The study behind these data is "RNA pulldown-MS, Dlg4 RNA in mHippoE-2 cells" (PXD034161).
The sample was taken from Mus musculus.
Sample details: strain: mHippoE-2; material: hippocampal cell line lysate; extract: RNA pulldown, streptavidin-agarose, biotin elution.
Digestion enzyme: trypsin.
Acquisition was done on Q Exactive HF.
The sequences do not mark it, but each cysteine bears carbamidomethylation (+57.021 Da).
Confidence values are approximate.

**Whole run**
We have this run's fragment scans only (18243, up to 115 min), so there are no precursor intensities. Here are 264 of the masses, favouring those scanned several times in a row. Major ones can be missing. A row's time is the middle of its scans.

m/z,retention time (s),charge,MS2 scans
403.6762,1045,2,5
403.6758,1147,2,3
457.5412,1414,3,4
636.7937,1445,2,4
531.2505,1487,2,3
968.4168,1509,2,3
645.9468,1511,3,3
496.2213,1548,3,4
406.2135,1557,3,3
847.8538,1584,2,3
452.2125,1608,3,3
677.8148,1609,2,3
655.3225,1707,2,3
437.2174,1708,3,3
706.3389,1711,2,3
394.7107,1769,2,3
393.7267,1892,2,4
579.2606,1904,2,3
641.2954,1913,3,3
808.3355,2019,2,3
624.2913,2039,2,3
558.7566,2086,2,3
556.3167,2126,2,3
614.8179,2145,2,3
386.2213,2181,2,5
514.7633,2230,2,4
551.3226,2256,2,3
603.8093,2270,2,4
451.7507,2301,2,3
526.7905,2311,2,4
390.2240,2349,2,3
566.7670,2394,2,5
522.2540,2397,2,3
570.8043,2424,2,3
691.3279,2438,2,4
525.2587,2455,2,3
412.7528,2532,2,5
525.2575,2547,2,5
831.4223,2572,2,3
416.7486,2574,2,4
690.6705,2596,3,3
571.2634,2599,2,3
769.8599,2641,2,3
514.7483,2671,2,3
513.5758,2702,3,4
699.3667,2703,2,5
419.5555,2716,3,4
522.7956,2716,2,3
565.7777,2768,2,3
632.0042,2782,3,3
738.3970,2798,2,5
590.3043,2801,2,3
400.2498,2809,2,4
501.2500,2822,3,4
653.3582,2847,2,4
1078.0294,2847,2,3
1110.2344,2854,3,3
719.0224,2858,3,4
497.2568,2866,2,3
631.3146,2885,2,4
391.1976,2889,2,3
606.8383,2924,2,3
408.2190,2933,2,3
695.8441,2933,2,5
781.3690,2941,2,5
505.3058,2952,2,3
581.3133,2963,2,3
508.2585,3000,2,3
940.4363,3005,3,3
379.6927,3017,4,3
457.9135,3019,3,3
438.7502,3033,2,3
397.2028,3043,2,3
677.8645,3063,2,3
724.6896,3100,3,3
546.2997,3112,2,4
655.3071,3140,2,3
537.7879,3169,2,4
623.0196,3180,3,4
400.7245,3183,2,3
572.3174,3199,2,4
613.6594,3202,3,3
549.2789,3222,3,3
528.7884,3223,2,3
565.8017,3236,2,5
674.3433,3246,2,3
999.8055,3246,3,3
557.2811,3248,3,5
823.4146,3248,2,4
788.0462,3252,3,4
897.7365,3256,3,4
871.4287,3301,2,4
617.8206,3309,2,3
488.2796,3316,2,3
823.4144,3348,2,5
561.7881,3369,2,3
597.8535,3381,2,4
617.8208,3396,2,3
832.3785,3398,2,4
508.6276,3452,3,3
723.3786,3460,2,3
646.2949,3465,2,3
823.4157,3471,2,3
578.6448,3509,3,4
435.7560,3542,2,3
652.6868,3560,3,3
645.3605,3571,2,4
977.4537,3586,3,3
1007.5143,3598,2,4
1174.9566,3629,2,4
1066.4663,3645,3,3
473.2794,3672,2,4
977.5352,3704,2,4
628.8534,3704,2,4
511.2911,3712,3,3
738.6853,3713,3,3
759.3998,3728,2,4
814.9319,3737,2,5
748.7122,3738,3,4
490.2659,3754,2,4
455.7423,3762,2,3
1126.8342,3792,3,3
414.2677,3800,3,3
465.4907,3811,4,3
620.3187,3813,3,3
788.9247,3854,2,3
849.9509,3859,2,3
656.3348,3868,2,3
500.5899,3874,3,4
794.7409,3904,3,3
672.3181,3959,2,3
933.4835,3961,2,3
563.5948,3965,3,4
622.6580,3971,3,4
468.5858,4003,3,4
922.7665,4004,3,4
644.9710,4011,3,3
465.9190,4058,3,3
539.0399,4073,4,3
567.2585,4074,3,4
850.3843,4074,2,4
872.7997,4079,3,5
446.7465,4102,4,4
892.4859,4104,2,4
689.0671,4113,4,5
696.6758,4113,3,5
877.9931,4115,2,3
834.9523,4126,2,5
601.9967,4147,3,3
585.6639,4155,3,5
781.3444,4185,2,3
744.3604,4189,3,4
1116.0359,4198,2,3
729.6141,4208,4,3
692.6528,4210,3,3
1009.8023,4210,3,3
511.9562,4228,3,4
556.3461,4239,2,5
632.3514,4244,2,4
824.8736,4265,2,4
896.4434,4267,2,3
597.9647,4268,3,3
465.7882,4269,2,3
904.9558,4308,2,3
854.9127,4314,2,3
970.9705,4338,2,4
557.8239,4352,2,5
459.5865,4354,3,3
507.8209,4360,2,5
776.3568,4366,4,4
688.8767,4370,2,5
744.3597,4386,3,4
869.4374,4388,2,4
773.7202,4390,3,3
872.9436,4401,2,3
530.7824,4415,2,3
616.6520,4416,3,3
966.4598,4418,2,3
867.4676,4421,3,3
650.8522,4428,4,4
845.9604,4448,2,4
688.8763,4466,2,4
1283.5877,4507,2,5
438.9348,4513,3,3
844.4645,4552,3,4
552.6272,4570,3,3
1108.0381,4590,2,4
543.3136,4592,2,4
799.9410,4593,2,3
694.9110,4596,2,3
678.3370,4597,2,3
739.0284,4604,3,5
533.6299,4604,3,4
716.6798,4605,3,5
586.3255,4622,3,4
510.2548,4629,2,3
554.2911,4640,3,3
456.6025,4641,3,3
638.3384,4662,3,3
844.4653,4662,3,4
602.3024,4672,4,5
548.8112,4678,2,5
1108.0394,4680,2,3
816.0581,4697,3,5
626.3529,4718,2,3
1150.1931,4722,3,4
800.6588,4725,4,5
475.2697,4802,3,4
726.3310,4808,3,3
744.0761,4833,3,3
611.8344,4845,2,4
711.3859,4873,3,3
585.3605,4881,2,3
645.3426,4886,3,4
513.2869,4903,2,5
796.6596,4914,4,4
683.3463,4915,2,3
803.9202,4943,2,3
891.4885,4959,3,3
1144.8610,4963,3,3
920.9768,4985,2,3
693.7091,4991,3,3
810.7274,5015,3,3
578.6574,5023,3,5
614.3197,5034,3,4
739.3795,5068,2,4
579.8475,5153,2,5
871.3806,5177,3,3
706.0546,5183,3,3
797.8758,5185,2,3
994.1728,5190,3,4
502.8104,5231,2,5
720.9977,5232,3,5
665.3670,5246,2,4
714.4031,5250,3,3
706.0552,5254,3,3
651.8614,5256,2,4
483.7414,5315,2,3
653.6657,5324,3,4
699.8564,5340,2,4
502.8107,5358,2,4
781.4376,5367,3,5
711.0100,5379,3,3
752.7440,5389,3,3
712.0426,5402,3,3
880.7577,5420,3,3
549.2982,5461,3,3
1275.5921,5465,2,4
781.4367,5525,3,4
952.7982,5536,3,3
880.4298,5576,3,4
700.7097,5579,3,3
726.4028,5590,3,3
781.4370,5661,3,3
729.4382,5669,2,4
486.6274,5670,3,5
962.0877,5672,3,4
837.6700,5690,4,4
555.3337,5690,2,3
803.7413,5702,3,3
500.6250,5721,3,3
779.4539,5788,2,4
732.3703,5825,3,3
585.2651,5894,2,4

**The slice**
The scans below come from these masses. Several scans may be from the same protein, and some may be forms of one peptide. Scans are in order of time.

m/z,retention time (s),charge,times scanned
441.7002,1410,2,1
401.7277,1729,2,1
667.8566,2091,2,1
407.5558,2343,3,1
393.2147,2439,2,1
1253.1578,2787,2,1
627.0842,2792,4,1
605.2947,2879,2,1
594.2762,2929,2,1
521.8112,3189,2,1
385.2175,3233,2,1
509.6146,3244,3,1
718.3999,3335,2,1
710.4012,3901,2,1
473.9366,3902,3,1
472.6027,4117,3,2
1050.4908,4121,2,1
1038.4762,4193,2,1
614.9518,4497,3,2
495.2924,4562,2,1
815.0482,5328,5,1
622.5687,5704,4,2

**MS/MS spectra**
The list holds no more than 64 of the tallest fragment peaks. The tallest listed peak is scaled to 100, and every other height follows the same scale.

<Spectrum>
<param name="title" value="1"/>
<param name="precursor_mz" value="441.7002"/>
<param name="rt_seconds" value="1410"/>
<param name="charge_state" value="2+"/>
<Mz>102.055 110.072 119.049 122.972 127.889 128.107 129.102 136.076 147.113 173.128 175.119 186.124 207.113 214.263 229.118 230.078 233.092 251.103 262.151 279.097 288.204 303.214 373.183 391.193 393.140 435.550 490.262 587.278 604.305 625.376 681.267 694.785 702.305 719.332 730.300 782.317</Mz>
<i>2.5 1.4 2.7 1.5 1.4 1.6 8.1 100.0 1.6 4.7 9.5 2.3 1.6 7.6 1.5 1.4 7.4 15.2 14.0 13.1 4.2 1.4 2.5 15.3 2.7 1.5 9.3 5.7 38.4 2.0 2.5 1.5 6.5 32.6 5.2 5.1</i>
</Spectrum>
Match: YDNVESR
Posterior probability: 0.99
Close rivals: none found
From: Enkurin domain-containing protein 1 (Enkd1, Q7TSV9)
Peak assignments:
  175.119 y1 +R
  262.151 y2 +S
  391.193 y3 +E
  490.262 y4 +V
  604.305 y5 +N
  719.332 y6 +D
  279.097 b2 +YD
  393.140 b3 +N
  373.183 y3-H2O
  587.278 y5-NH3
  702.305 y6-NH3
  251.103 a2
  229.118 int(VE)
  230.078 int(DN)
  102.055 E immonium
  136.076 Y immonium

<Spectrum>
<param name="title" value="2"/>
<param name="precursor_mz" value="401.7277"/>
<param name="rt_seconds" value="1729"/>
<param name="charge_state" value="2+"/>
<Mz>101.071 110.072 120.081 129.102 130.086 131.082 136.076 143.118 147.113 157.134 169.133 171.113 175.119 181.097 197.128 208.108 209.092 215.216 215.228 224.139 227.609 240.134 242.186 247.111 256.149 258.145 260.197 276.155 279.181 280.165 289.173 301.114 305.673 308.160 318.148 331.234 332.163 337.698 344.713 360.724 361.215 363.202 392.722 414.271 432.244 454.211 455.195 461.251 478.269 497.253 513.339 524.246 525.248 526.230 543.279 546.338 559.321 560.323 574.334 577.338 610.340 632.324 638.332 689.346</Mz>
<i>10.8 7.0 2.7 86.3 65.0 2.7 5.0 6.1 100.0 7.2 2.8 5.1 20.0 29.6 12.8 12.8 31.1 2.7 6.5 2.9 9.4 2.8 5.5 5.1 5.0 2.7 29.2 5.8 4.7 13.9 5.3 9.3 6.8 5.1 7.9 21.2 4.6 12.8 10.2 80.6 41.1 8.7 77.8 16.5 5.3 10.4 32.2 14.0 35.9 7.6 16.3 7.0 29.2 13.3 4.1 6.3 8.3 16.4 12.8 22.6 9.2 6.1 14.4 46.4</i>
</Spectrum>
Match: QPVM(+15.99)AIK
Posterior probability: 0.99
Close rivals: none found
From: Replication protein A 70 kDa DNA-binding subunit (Rpa1, Q8VEE4)
Peak assignments:
  147.113 y1 +K
  260.197 y2 +I
  331.234 y3 +A
  478.269 y4 +M(+15.99)
  577.338 y5 +V
  289.173 y5 2+
  337.698 y6 2+ +P
  129.102 y1-H2O
  130.086 y1-NH3
  242.186 y2-H2O
  414.271 y4-CH4SO
  513.339 y5-CH4SO
  208.108 b2-H2O
  209.092 b2-NH3
  308.160 b3-NH3
  454.211 b4-H2O
  455.195 b4-NH3
  525.248 b5-H2O
  526.230 b5-NH3
  638.332 b6-H2O
  101.071 a1
  392.722 parent-H2O 2+
  169.133 int(PV-CO)
  197.128 int(PV)
  247.111 int(VM(+15.99))
  318.148 int(VM(+15.99)A)
  332.163 int(M(+15.99)AI)

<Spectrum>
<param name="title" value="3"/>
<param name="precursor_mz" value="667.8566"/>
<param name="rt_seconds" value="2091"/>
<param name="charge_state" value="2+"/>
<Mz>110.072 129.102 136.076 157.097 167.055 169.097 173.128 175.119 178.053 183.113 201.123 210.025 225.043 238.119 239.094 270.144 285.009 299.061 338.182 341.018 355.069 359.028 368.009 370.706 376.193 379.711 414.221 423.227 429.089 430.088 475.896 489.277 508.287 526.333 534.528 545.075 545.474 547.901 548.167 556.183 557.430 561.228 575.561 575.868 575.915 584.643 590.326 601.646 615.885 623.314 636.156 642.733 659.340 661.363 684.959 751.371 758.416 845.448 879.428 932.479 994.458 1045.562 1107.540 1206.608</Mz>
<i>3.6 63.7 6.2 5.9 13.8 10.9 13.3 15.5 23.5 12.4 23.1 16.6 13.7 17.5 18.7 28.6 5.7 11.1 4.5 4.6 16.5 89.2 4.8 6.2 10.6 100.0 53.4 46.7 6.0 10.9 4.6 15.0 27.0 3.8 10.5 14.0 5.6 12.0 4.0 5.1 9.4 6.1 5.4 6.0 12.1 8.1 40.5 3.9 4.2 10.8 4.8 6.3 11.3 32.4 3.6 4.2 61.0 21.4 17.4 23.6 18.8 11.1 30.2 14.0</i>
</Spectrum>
Match: KVIDQQN(+0.98)GLYR
Posterior probability: 0.99
Close rivals: none found
From: Replication protein A 70 kDa DNA-binding subunit (Rpa1, Q8VEE4)
Peak assignments:
  175.119 y1 +R
  338.182 y2 +Y
  508.287 y4 +GL
  623.314 y5 +N(+0.98)
  751.371 y6 +Q
  376.193 y6 2+
  879.428 y7 +Q
  994.458 y8 +D
  1107.540 y9 +I
  1206.608 y10 +V
  414.221 b7 2+
  659.340 parent-NH3 2+
  136.076 Y immonium

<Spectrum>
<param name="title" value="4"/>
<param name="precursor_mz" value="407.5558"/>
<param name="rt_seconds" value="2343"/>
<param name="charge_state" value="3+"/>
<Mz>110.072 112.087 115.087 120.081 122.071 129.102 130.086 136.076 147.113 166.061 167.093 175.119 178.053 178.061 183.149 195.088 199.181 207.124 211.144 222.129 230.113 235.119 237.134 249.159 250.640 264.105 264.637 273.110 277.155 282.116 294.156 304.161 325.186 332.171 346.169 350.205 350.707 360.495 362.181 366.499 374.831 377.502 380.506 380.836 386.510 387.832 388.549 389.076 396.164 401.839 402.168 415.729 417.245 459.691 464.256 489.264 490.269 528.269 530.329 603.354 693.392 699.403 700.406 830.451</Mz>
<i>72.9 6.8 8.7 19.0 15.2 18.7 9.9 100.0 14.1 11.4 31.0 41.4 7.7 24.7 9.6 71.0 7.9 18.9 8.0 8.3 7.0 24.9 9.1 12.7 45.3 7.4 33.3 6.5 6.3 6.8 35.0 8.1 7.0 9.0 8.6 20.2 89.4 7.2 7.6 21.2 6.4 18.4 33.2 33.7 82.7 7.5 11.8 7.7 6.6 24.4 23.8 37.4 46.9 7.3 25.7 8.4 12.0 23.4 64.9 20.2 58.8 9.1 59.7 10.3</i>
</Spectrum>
Match: GHVPHYLLER
Posterior probability: 0.99
Close rivals: none found
From: Enkurin domain-containing protein 1 (Enkd1, Q7TSV9)
Peak assignments:
  175.119 y1 +R
  304.161 y2 +E
  417.245 y3 +L
  530.329 y4 +L
  693.392 y5 +Y
  830.451 y6 +H
  415.729 y6 2+
  464.256 y7 2+ +P
  388.549 y9 3+ +HV
  195.088 b2 +GH
  294.156 b3 +V
  528.269 b5 +PH
  264.637 b5 2+
  346.169 b6 2+ +Y
  167.093 a2
  207.124 int(PH-CO)
  235.119 int(PH)
  237.134 int(HV)
  249.159 int(YL-CO)
  277.155 int(YL)
  110.072 H immonium
  112.087 R-NH3 immonium
  136.076 Y immonium

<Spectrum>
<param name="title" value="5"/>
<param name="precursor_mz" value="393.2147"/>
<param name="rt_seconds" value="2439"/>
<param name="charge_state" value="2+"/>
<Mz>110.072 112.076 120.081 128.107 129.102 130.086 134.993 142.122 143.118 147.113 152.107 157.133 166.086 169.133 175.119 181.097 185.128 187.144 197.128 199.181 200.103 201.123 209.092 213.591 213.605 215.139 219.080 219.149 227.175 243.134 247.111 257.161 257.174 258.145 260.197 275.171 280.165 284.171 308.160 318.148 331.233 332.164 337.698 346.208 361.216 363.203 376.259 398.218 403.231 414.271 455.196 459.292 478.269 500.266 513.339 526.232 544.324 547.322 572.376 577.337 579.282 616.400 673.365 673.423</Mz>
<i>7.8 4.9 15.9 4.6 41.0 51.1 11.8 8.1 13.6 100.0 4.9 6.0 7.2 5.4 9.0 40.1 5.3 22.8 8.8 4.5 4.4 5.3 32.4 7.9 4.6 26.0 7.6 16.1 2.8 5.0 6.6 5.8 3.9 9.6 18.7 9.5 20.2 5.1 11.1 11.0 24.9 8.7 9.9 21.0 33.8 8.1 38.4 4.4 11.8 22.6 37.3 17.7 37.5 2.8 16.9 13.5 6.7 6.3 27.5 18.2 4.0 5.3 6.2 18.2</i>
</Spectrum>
Relative to scan 2, the neutral mass is about 17.03 Da lighter. The peaks in common include scan 2's y1, y2, y3, y4, y5 and y6 2+.
Match: (-17.03)-QPVM(+15.99)AIK
Posterior probability: 0.99
Close rivals: none found
From: Replication protein A 70 kDa DNA-binding subunit (Rpa1, Q8VEE4)
Peak assignments:
  147.113 y1 +K
  260.197 y2 +I
  331.233 y3 +A
  478.269 y4 +M(+15.99)
  577.337 y5 +V
  337.698 y6 2+ +P
  209.092 b2 +(-17.03)-QP
  308.160 b3 +V
  455.196 b4 +M(+15.99)
  526.232 b5 +A
  129.102 y1-H2O
  130.086 y1-NH3
  414.271 y4-CH4SO
  513.339 y5-CH4SO
  181.097 a2
  280.165 a3
  361.216 parent-CH4SO 2+
  157.133 int(AI-CO)
  169.133 int(PV-CO)
  185.128 int(AI)
  197.128 int(PV)
  219.080 int(M(+15.99)A)
  247.111 int(VM(+15.99))
  318.148 int(VM(+15.99)A)
  332.164 int(M(+15.99)AI)

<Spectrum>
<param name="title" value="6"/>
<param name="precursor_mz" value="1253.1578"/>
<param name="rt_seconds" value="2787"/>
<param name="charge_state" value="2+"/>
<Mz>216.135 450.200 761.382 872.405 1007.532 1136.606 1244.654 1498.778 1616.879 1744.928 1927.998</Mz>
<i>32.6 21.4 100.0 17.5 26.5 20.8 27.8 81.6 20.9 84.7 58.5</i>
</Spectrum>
Match: AYGASKPFGKPAGTGLLQPSGGTQSK
Posterior probability: 0.60
Close rivals: none found
From: Replication protein A 70 kDa DNA-binding subunit (Rpa1, Q8VEE4), if the peptide is right
Peak assignments:
  761.382 y8
  1498.778 y16
  1927.998 y20
  450.200 b5
  1007.532 b10
  1616.879 b17
  1744.928 b18 +Q
  1136.606 b24 2+
  216.135 y2-H2O
  872.405 y9-NH3
  1244.654 parent-NH3 2+

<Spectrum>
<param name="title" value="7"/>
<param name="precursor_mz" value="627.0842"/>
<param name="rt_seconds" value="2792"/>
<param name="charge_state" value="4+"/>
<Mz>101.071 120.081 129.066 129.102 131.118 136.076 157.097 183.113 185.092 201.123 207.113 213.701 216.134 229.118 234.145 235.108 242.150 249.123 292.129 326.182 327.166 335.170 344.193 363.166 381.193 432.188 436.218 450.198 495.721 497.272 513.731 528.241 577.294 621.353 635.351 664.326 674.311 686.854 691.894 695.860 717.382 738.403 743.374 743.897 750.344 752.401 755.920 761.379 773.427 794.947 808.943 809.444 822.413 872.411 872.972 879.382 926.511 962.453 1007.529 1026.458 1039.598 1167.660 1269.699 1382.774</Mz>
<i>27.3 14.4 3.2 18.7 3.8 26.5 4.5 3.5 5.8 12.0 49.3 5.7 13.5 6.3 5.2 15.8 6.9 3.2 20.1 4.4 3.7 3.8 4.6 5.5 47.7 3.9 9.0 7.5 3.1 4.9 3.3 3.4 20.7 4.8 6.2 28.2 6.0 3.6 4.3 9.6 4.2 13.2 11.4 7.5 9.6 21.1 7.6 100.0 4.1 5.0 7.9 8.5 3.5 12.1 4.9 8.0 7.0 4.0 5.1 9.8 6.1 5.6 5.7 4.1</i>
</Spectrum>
Match: AYGASKPFGKPAGTGLLQPSGGTQSK
Posterior probability: 0.99
Close rivals: none found
From: Replication protein A 70 kDa DNA-binding subunit (Rpa1, Q8VEE4)
Peak assignments:
  234.145 y2 +SK
  577.294 y6
  664.326 y7 +S
  761.379 y8 +P
  381.193 y8 2+
  235.108 b2 +AY
  292.129 b3 +G
  363.166 b4 +A
  450.198 b5 +S
  822.413 b8 +KPF
  1007.529 b10 +GK
  695.860 b15 2+
  752.401 b16 2+ +L
  808.943 b17 2+ +L
  872.972 b18 2+ +Q
  129.102 y1-H2O
  216.134 y2-H2O
  344.193 y3-H2O
  743.374 y8-H2O
  872.411 y9-NH3
  436.218 y9-H2O 2+
  432.188 b5-H2O
  686.854 b15-H2O 2+
  207.113 a2
  335.170 a4
  129.066 int(GA)
  157.097 int(PS-CO)
  185.092 int(PS)
  242.150 int(LQ)
  327.166 int(PAGT)
  497.272 int(PAGTGL)
  528.241 int(PSGGTQ)
  101.071 Q immonium
  120.081 F immonium
  136.076 Y immonium
  809.444 b17 2+ iso1

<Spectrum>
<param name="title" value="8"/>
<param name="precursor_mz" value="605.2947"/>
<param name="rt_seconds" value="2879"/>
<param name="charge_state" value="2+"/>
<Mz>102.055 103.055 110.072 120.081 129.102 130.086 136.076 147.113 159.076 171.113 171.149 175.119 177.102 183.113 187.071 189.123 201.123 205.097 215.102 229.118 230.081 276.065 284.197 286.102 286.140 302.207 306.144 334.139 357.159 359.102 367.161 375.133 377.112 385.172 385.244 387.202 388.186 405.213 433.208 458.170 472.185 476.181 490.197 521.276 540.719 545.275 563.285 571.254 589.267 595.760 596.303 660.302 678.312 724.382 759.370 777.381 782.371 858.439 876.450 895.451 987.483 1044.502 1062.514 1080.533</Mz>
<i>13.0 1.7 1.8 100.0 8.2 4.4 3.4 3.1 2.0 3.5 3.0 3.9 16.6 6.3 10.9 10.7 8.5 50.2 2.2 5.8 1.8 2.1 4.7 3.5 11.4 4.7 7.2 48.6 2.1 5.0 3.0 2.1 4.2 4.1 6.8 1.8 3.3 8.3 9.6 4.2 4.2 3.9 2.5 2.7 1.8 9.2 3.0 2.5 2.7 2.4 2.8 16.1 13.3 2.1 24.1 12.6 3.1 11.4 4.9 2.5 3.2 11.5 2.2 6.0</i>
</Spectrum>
Match: FGESSLREER
Posterior probability: 0.90
Close rivals: none found
From: E3 ubiquitin-protein ligase RNF149 (Rnf149, Q3U2C5)
Peak assignments:
  175.119 y1 +R
  433.208 y3 +EE
  876.450 y7
  1062.514 y9 +GE
  205.097 b2 +FG
  334.139 b3 +E
  777.381 b7
  858.439 y7-H2O
  987.483 y8-H2O
  1044.502 y9-H2O
  490.197 b5-H2O
  759.370 b7-H2O
  177.102 a2
  306.144 a3
  159.076 int(GE-CO)
  183.113 int(SL-H2O)
  187.071 int(GE)
  201.123 int(SL)
  102.055 E immonium
  120.081 F immonium

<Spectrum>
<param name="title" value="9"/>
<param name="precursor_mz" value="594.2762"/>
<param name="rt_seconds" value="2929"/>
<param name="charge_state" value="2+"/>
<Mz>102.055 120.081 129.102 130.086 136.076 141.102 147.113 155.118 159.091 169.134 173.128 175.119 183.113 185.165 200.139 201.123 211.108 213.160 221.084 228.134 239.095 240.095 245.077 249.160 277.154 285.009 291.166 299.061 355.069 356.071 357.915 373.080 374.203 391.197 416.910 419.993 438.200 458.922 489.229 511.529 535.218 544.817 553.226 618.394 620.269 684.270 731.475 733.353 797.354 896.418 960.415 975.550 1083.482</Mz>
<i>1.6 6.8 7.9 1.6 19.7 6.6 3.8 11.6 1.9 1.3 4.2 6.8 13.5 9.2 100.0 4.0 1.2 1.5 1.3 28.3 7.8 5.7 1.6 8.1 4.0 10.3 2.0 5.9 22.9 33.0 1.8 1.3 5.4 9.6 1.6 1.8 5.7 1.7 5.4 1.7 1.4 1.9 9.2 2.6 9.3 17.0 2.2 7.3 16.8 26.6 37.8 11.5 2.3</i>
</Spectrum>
Match: NIYLMDM(+15.99)SGK
Posterior probability: 0.99
Close rivals: none found
From: Replication protein A 70 kDa DNA-binding subunit (Rpa1, Q8VEE4)
Peak assignments:
  147.113 y1 +K
  291.166 y3 +SG
  438.200 y4 +M(+15.99)
  553.226 y5 +D
  684.270 y6 +M
  797.354 y7 +L
  960.415 y8 +Y
  228.134 b2 +NI
  391.197 b3 +Y
  129.102 y1-H2O
  130.086 y1-NH3
  374.203 y4-CH4SO
  489.229 y5-CH4SO
  535.218 y5-H2O
  620.269 y6-CH4SO
  733.353 y7-CH4SO
  896.418 y8-CH4SO
  211.108 b2-NH3
  200.139 a2
  249.160 int(IY-CO)
  277.154 int(IY)
  136.076 Y immonium

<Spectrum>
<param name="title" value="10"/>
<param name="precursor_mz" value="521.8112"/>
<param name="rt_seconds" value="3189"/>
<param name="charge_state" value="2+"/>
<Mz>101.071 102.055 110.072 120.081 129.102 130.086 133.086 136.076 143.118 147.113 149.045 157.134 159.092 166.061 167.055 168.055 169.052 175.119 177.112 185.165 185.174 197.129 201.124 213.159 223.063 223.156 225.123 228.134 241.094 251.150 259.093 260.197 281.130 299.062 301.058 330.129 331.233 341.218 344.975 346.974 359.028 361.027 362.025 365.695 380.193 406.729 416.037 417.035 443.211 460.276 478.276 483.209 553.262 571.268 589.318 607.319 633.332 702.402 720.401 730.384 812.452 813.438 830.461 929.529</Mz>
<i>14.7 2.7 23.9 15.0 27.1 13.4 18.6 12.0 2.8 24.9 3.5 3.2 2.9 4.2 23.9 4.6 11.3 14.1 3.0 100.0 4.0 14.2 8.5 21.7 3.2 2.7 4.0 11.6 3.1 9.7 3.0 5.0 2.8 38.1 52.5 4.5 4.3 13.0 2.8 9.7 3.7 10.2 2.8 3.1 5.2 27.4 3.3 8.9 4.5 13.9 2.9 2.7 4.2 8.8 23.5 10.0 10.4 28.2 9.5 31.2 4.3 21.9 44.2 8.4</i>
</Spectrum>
Match: LVQIEEAIK
Posterior probability: 0.99
Close rivals: none found
From: Enkurin domain-containing protein 1 (Enkd1, Q7TSV9)
Peak assignments:
  147.113 y1 +K
  260.197 y2 +I
  331.233 y3 +A
  460.276 y4 +E
  589.318 y5 +E
  702.402 y6 +I
  830.461 y7 +Q
  929.529 y8 +V
  213.159 b2 +LV
  341.218 b3 +Q
  129.102 y1-H2O
  130.086 y1-NH3
  812.452 y7-H2O
  813.438 y7-NH3
  406.729 y7-H2O 2+
  185.165 a2
  228.134 int(VQ)
  259.093 int(EE)
  330.129 int(EEA)
  443.211 int(IEEA)
  101.071 Q immonium
  102.055 E immonium

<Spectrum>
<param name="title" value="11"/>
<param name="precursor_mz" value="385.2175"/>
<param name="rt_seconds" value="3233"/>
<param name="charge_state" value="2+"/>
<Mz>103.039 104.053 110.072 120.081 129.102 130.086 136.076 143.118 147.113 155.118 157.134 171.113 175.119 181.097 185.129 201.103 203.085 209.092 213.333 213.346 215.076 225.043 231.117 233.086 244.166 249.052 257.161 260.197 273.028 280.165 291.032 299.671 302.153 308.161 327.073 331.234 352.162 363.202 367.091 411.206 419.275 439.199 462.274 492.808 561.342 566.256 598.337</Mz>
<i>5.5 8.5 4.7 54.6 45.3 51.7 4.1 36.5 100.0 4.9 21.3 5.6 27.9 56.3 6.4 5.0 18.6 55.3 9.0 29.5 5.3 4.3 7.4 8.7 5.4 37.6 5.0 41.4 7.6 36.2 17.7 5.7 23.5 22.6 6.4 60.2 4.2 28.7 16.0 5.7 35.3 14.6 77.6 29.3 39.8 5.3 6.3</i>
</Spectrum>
Compared with scan 5, this peptide measures about 15.99 Da lighter. The peaks in common include that scan's b2, b3, y1, y2 and y3. Moved by the same mass: scan 5's b4 to 439.199, y4 to 462.274, y5 to 561.342.
Match: (-17.03)-QPVMAIK
Posterior probability: 0.99
Close rivals: none found
From: Replication protein A 70 kDa DNA-binding subunit (Rpa1, Q8VEE4)
Peak assignments:
  147.113 y1 +K
  260.197 y2 +I
  331.234 y3 +A
  462.274 y4 +M
  561.342 y5 +V
  209.092 b2 +(-17.03)-QP
  308.161 b3 +V
  439.199 b4 +M
  129.102 y1-H2O
  130.086 y1-NH3
  181.097 a2
  280.165 a3
  411.206 a4
  157.134 int(AI-CO)
  185.129 int(AI)
  203.085 int(MA)
  231.117 int(VM)
  302.153 int(VMA)
  104.053 M immonium

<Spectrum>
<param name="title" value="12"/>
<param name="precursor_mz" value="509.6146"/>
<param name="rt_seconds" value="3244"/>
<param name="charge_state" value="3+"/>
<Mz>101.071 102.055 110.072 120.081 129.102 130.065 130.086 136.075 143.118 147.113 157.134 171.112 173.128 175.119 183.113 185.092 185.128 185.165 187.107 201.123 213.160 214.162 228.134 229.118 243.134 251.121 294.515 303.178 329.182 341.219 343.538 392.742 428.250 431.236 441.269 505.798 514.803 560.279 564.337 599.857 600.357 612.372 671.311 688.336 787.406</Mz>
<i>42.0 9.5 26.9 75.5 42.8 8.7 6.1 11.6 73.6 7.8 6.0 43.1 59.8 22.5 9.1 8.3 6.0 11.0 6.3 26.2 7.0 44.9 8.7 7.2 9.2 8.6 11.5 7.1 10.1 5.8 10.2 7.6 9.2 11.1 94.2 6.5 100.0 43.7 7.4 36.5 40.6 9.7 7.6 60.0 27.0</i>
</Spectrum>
Match: SLQVLAQVQEQQR
Posterior probability: 0.99
Close rivals: none found
From: Enkurin domain-containing protein 1 (Enkd1, Q7TSV9)
Peak assignments:
  175.119 y1 +R
  303.178 y2 +Q
  431.236 y3 +Q
  560.279 y4 +E
  688.336 y5 +Q
  787.406 y6 +V
  201.123 b2 +SL
  329.182 b3 +Q
  428.250 b4 +V
  612.372 b6 +LA
  671.311 y5-NH3
  183.113 b2-H2O
  173.128 a2
  341.219 int(LQV)
  101.071 Q immonium
  102.055 E immonium

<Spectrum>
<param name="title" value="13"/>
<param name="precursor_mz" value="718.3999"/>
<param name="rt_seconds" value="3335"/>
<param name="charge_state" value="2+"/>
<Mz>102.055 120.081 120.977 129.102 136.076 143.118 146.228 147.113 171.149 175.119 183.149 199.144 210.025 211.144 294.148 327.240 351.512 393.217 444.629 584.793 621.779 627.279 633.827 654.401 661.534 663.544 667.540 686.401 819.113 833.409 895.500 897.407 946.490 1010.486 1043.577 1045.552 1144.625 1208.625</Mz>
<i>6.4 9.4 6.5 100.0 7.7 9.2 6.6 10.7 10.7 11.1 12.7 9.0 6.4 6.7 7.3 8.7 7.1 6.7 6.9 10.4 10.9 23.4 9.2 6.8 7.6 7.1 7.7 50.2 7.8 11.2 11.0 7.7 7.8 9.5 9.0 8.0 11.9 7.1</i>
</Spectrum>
Match: KVVVLM(+15.99)DLEVM(+15.99)K
Posterior probability: 0.99
Close rivals: none found
From: Replication protein A 70 kDa DNA-binding subunit (Rpa1, Q8VEE4)
Peak assignments:
  147.113 y1 +K
  294.148 y2 +M(+15.99)
  393.217 y3 +V
  897.407 y7
  1010.486 y8 +L
  1208.625 y10 +VV
  327.240 b3 +KVV
  1043.577 b9
  129.102 y1-H2O
  833.409 y7-CH4SO
  946.490 y8-CH4SO
  1045.552 y9-CH4SO
  1144.625 y10-CH4SO
  211.144 b2-NH3
  686.401 parent-CH4SO 2+
  102.055 E immonium

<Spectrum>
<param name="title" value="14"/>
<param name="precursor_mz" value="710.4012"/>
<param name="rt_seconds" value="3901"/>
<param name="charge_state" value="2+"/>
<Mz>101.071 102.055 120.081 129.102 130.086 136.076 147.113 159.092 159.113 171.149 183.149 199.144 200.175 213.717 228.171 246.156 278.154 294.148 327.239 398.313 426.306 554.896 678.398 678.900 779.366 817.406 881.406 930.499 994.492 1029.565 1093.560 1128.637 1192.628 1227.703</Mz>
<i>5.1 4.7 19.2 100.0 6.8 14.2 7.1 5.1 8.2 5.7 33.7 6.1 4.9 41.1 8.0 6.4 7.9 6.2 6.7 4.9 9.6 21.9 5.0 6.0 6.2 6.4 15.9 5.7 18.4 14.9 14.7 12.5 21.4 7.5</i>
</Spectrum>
Compared with scan 13, this peptide measures about 16.00 Da lighter. Shared peaks include scan 13's b3, y1 and y2. Shifted by that mass: scan 13's y7 to 881.406, y8 to 994.492, y10 to 1192.628.
Match: KVVVLMDLEVM(+15.99)K
Posterior probability: 0.55
Close rivals: KVVVLM(+15.99)DLEVMK, 0.40
From: Replication protein A 70 kDa DNA-binding subunit (Rpa1, Q8VEE4)
Peak assignments (top candidate):
  147.113 y1 +K
  294.148 y2 +M(+15.99)
  881.406 y7
  994.492 y8 +L
  1093.560 y9 +V
  1192.628 y10 +V
  228.171 b2 +KV
  327.239 b3 +V
  426.306 b4 +V
  129.102 y1-H2O
  130.086 y1-NH3
  817.406 y7-CH4SO
  930.499 y8-CH4SO
  1029.565 y9-CH4SO
  1128.637 y10-CH4SO
  1227.703 y11-CH4SO
  200.175 a2
  398.313 a4
  678.398 parent-CH4SO 2+
  102.055 E immonium
  678.900 parent-CH4SO 2+ iso1

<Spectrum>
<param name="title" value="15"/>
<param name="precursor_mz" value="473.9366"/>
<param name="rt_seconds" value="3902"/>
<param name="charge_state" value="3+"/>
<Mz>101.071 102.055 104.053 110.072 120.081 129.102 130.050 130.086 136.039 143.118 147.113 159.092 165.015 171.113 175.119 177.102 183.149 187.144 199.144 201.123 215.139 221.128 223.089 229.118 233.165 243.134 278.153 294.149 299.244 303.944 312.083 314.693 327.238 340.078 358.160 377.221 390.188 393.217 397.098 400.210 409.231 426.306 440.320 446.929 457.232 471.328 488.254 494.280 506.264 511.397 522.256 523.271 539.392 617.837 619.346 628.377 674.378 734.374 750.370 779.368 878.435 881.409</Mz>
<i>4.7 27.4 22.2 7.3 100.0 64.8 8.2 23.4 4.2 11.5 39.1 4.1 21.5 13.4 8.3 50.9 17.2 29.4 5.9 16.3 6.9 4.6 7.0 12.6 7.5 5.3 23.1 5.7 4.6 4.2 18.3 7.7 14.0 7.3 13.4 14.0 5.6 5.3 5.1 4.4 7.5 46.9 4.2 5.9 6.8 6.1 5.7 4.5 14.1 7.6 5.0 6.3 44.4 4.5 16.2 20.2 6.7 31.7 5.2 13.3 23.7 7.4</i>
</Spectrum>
Against scan 13, this peptide measures about 16.00 Da lighter. Shared peaks include scan 13's b3 and y1. Moved by the same mass: scan 13's y2 to 278.153, y3 to 377.221, y7 to 881.409.
Match: KVVVLM(+15.99)DLEVMK
Posterior probability: 0.99
Close rivals: none found
From: Replication protein A 70 kDa DNA-binding subunit (Rpa1, Q8VEE4)
Peak assignments:
  147.113 y1 +K
  278.153 y2 +M
  377.221 y3 +V
  506.264 y4 +E
  619.346 y5 +L
  734.374 y6 +D
  881.409 y7 +M(+15.99)
  327.238 b3 +KVV
  426.306 b4 +V
  539.392 b5 +L
  129.102 y1-H2O
  130.086 y1-NH3
  488.254 y4-H2O
  299.244 a3
  511.397 a5
  358.160 int(DLE)
  457.232 int(DLEV)
  102.055 E immonium
  104.053 M immonium

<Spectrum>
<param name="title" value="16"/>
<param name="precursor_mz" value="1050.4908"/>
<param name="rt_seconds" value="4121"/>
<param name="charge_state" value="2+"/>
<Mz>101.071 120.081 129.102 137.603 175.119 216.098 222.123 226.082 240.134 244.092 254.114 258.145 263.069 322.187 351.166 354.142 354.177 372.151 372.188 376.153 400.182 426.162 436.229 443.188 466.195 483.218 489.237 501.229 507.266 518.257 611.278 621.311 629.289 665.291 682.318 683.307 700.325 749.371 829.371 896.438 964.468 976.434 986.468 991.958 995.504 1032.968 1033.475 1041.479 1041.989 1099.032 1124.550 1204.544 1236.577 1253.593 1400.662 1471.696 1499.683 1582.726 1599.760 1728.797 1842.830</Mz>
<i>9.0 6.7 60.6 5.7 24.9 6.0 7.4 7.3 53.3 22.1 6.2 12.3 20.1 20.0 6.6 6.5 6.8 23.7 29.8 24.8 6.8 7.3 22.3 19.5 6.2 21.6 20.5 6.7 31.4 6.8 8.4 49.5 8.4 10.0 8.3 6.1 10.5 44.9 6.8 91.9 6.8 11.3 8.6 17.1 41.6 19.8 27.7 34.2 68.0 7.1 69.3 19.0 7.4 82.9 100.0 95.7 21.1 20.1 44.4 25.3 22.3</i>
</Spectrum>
Match: EKNEQAFEEVFQNANFR
Posterior probability: 0.99
Close rivals: none found
From: Replication protein A 70 kDa DNA-binding subunit (Rpa1, Q8VEE4)
Peak assignments:
  175.119 y1 +R
  322.187 y2 +F
  436.229 y3 +N
  507.266 y4 +A
  621.311 y5 +N
  749.371 y6 +Q
  896.438 y7 +F
  995.504 y8 +V
  1124.550 y9 +E
  1253.593 y10 +E
  1400.662 y11 +F
  1471.696 y12 +A
  1599.760 y13 +Q
  1728.797 y14 +E
  1842.830 y15 +N
  258.145 b2 +EK
  372.188 b3 +N
  501.229 b4 +E
  629.289 b5 +Q
  700.325 b6 +A
  976.434 b8 +FE
  1204.544 b10 +EV
  1236.577 y10-NH3
  1582.726 y13-NH3
  240.134 b2-H2O
  354.177 b3-H2O
  483.218 b4-H2O
  611.278 b5-H2O
  682.318 b6-H2O
  683.307 b6-NH3
  1041.479 parent-H2O 2+
  1041.989 parent-NH3 2+
  216.098 int(NE-CO)
  226.082 int(NE-H2O)
  244.092 int(NE)
  354.142 int(NEQ-H2O)
  372.151 int(NEQ)
  443.188 int(NEQA)
  101.071 Q immonium
  120.081 F immonium

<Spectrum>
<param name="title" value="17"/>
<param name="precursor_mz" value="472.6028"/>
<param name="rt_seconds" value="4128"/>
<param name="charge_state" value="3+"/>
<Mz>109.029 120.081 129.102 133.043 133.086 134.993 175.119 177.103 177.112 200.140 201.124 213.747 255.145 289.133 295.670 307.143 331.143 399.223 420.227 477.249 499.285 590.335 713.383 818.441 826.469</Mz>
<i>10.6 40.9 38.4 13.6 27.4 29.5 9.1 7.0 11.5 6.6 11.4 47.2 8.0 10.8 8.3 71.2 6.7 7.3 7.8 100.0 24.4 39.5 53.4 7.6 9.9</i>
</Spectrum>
Match: AKDALVDIIGICK
Posterior probability: 0.99
Close rivals: none found
From: Replication protein A 70 kDa DNA-binding subunit (Rpa1, Q8VEE4)
Peak assignments:
  307.143 y2 +CK
  420.227 y3 +I
  477.249 y4 +G
  590.335 y5 +I
  295.670 y5 2+
  818.441 y7 +DI
  200.140 b2 +AK
  499.285 b5 +DAL
  713.383 b7 +VD
  826.469 b8 +I
  129.102 y1-H2O
  289.133 y2-H2O
  331.143 int(GIC)
  399.223 int(DALV)
  133.043 C(cam) immonium

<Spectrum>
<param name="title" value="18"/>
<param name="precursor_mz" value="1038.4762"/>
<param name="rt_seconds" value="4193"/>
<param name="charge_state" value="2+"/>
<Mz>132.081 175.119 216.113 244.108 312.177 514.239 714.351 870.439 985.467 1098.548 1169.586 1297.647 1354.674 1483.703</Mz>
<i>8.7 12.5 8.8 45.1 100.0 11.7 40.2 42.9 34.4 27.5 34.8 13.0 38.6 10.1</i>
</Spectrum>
Match: GWFDSEGQALDGVSISDHR
Posterior probability: 0.99
Close rivals: none found
From: Replication protein A 70 kDa DNA-binding subunit (Rpa1, Q8VEE4)
Peak assignments:
  175.119 y1 +R
  312.177 y2 +H
  514.239 y4 +SD
  714.351 y6 +SI
  870.439 y8 +GV
  985.467 y9 +D
  1098.548 y10 +L
  1169.586 y11 +A
  1297.647 y12 +Q
  1354.674 y13 +G
  1483.703 y14 +E
  244.108 b2 +GW
  216.113 a2

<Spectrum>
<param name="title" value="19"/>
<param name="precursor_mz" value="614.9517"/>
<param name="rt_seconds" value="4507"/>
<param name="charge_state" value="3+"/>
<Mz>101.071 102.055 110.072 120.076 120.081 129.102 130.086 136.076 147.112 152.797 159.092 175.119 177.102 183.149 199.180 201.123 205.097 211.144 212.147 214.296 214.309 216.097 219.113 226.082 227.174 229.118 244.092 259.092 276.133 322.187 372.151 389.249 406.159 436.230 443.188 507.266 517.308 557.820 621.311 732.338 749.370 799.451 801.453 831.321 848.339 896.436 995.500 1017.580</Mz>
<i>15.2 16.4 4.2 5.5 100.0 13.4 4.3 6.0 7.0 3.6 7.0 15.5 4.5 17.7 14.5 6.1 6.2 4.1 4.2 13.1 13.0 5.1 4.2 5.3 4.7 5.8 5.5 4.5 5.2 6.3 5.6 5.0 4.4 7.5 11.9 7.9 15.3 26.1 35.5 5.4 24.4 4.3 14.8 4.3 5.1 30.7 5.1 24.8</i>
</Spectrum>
Against scan 16, the neutral mass is about 257.13 Da lighter. Shared peaks include scan 16's y1, y2, y3, y4, y5, y6, y7 and y8. Shifted by that mass: scan 16's b4 to 244.092 (b2 here), b5 to 372.151 (b3 here), b6 to 443.188 (b4 here).
Match: NEQAFEEVFQNANFR
Posterior probability: 0.99
Close rivals: none found
From: Replication protein A 70 kDa DNA-binding subunit (Rpa1, Q8VEE4)
Peak assignments:
  175.119 y1 +R
  322.187 y2 +F
  436.230 y3 +N
  507.266 y4 +A
  621.311 y5 +N
  749.370 y6 +Q
  896.436 y7 +F
  995.500 y8 +V
  244.092 b2 +NE
  372.151 b3 +Q
  443.188 b4 +A
  848.339 b7 +FEE
  732.338 y6-NH3
  226.082 b2-H2O
  831.321 b7-NH3
  216.097 a2
  201.123 int(EV-CO)
  219.113 int(AF)
  229.118 int(EV)
  259.092 int(EE)
  276.133 int(FQ)
  406.159 int(FEE)
  101.071 Q immonium
  102.055 E immonium
  120.081 F immonium

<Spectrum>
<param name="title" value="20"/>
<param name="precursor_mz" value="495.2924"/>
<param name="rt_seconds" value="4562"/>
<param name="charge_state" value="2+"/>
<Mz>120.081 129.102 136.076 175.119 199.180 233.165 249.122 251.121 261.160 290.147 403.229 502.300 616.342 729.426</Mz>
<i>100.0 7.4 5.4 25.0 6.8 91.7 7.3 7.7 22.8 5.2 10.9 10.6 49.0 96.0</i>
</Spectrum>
Match: FLLNVLDR
Posterior probability: 0.99
Close rivals: none found
From: LIM/homeobox protein Lhx1 (Lhx1, P63006) (or a close relative)
Peak assignments:
  175.119 y1 +R
  290.147 y2 +D
  403.229 y3 +L
  502.300 y4 +V
  616.342 y5 +N
  729.426 y6 +L
  261.160 b2 +FL
  233.165 a2
  120.081 F immonium

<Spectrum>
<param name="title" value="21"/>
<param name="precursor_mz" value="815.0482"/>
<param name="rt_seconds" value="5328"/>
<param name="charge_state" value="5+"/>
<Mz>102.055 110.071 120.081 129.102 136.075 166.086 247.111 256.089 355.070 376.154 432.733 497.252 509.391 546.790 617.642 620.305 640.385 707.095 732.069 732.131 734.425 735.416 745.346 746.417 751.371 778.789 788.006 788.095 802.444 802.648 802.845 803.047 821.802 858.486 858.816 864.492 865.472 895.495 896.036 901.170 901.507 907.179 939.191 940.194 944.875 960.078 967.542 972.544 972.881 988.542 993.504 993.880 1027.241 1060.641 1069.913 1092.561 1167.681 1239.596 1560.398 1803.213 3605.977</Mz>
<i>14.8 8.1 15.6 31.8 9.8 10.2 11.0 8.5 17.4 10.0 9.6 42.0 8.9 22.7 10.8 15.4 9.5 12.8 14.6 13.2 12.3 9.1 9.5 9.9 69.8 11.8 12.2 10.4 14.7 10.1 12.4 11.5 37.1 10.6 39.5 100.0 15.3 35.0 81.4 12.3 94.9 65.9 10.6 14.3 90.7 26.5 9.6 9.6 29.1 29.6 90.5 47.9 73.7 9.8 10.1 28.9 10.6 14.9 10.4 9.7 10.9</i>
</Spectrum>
Match: VGHLSEGAIEVM(+15.99)IQQENTSIKPILQVINIRPISTGNR
Posterior probability: 0.90
Close rivals: none found
From: Replication protein A 70 kDa DNA-binding subunit (Rpa1, Q8VEE4)
Peak assignments:
  734.425 y13 2+
  896.036 y16 2+ +PIL
  960.078 y17 2+ +K
  640.385 y17 3+
  707.095 y19 3+ +SI
  1167.681 y21 2+ +NT
  778.789 y21 3+
  821.802 y22 3+ +E
  864.492 y23 3+ +Q
  907.179 y24 3+ +Q
  944.875 y25 3+ +I
  993.880 y26 3+ +M(+15.99)
  1069.913 y28 3+ +EV
  751.371 b8
  432.733 b9 2+ +I
  993.504 b10 +E
  497.252 b10 2+
  1092.561 b11 +V
  546.790 b11 2+
  1239.596 b12 +M(+15.99)
  620.305 b12 2+
  129.102 a2
  247.111 int(VM(+15.99))
  376.154 int(EVM(+15.99))
  102.055 E immonium
  110.071 H immonium

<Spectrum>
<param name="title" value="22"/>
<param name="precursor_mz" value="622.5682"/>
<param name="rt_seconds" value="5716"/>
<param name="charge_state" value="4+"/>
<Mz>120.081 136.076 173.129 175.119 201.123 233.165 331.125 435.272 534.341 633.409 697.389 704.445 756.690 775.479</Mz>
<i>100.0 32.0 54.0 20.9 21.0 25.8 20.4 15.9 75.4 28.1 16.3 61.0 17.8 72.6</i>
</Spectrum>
Match: SENLGQGDKADYFSTVAAVVFLR
Posterior probability: 0.90
Close rivals: none found
From: Replication protein A 70 kDa DNA-binding subunit (Rpa1, Q8VEE4)
Peak assignments:
  175.119 y1 +R
  435.272 y3 +FL
  534.341 y4 +V
  633.409 y5 +V
  704.445 y6 +A
  775.479 y7 +A
  331.125 b3 +SEN
  173.129 int(TV-CO)
  201.123 int(TV)
  120.081 F immonium
  136.076 Y immonium

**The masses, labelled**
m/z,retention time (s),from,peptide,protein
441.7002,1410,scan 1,YDNVESR,Enkd1
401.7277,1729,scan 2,QPVM(+15.99)AIK,Rpa1
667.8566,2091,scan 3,KVIDQQN(+0.98)GLYR,Rpa1
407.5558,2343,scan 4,GHVPHYLLER,Enkd1
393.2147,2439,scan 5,(-17.03)-QPVM(+15.99)AIK,Rpa1
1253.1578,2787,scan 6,AYGASKPFGKPAGTGLLQPSGGTQSK (uncertain),"Rpa1, if the peptide is right"
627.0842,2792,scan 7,AYGASKPFGKPAGTGLLQPSGGTQSK,Rpa1
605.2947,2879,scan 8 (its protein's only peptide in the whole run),FGESSLREER,Rnf149 (rests on one peptide)
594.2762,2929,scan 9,NIYLMDM(+15.99)SGK,Rpa1
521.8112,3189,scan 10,LVQIEEAIK,Enkd1
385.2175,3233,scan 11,(-17.03)-QPVMAIK,Rpa1
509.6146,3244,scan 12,SLQVLAQVQEQQR,Enkd1
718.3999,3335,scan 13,KVVVLM(+15.99)DLEVM(+15.99)K,Rpa1
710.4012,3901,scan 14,KVVVLMDLEVM(+15.99)K (site uncertain),Rpa1
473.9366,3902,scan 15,KVVVLM(+15.99)DLEVMK,Rpa1
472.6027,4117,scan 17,AKDALVDIIGICK,Rpa1
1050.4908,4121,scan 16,EKNEQAFEEVFQNANFR,Rpa1
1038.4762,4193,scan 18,GWFDSEGQALDGVSISDHR,Rpa1
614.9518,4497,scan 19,NEQAFEEVFQNANFR,Rpa1
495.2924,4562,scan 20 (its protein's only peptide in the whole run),FLLNVLDR,Lhx1 (or a close relative) (rests on one peptide)
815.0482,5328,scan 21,VGHLSEGAIEVM(+15.99)IQQENTSIKPILQVINIRPISTGNR,Rpa1
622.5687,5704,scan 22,SENLGQGDKADYFSTVAAVVFLR,Rpa1

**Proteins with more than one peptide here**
- Scans 1, 4, 10 and 12: 4 peptides of Enkurin domain-containing protein 1 (Enkd1, Q7TSV9). These scans cover residues 139-145, 219-231, 243-252 and 325-333 of its 346 residues.
- Scans 2, 3, 5, 7, 9, 11, 13, 14, 15, 16, 17, 18, 19, 21 and 22: 11 peptides of Replication protein A 70 kDa DNA-binding subunit (Rpa1, Q8VEE4). These scans cover residues 2-38, 92-103, 167-192, 321-333, 354-363, 382-388, 422-440, 459-481, 498-508 and 561-577 of its 623 residues. Scan 6 may belong here too.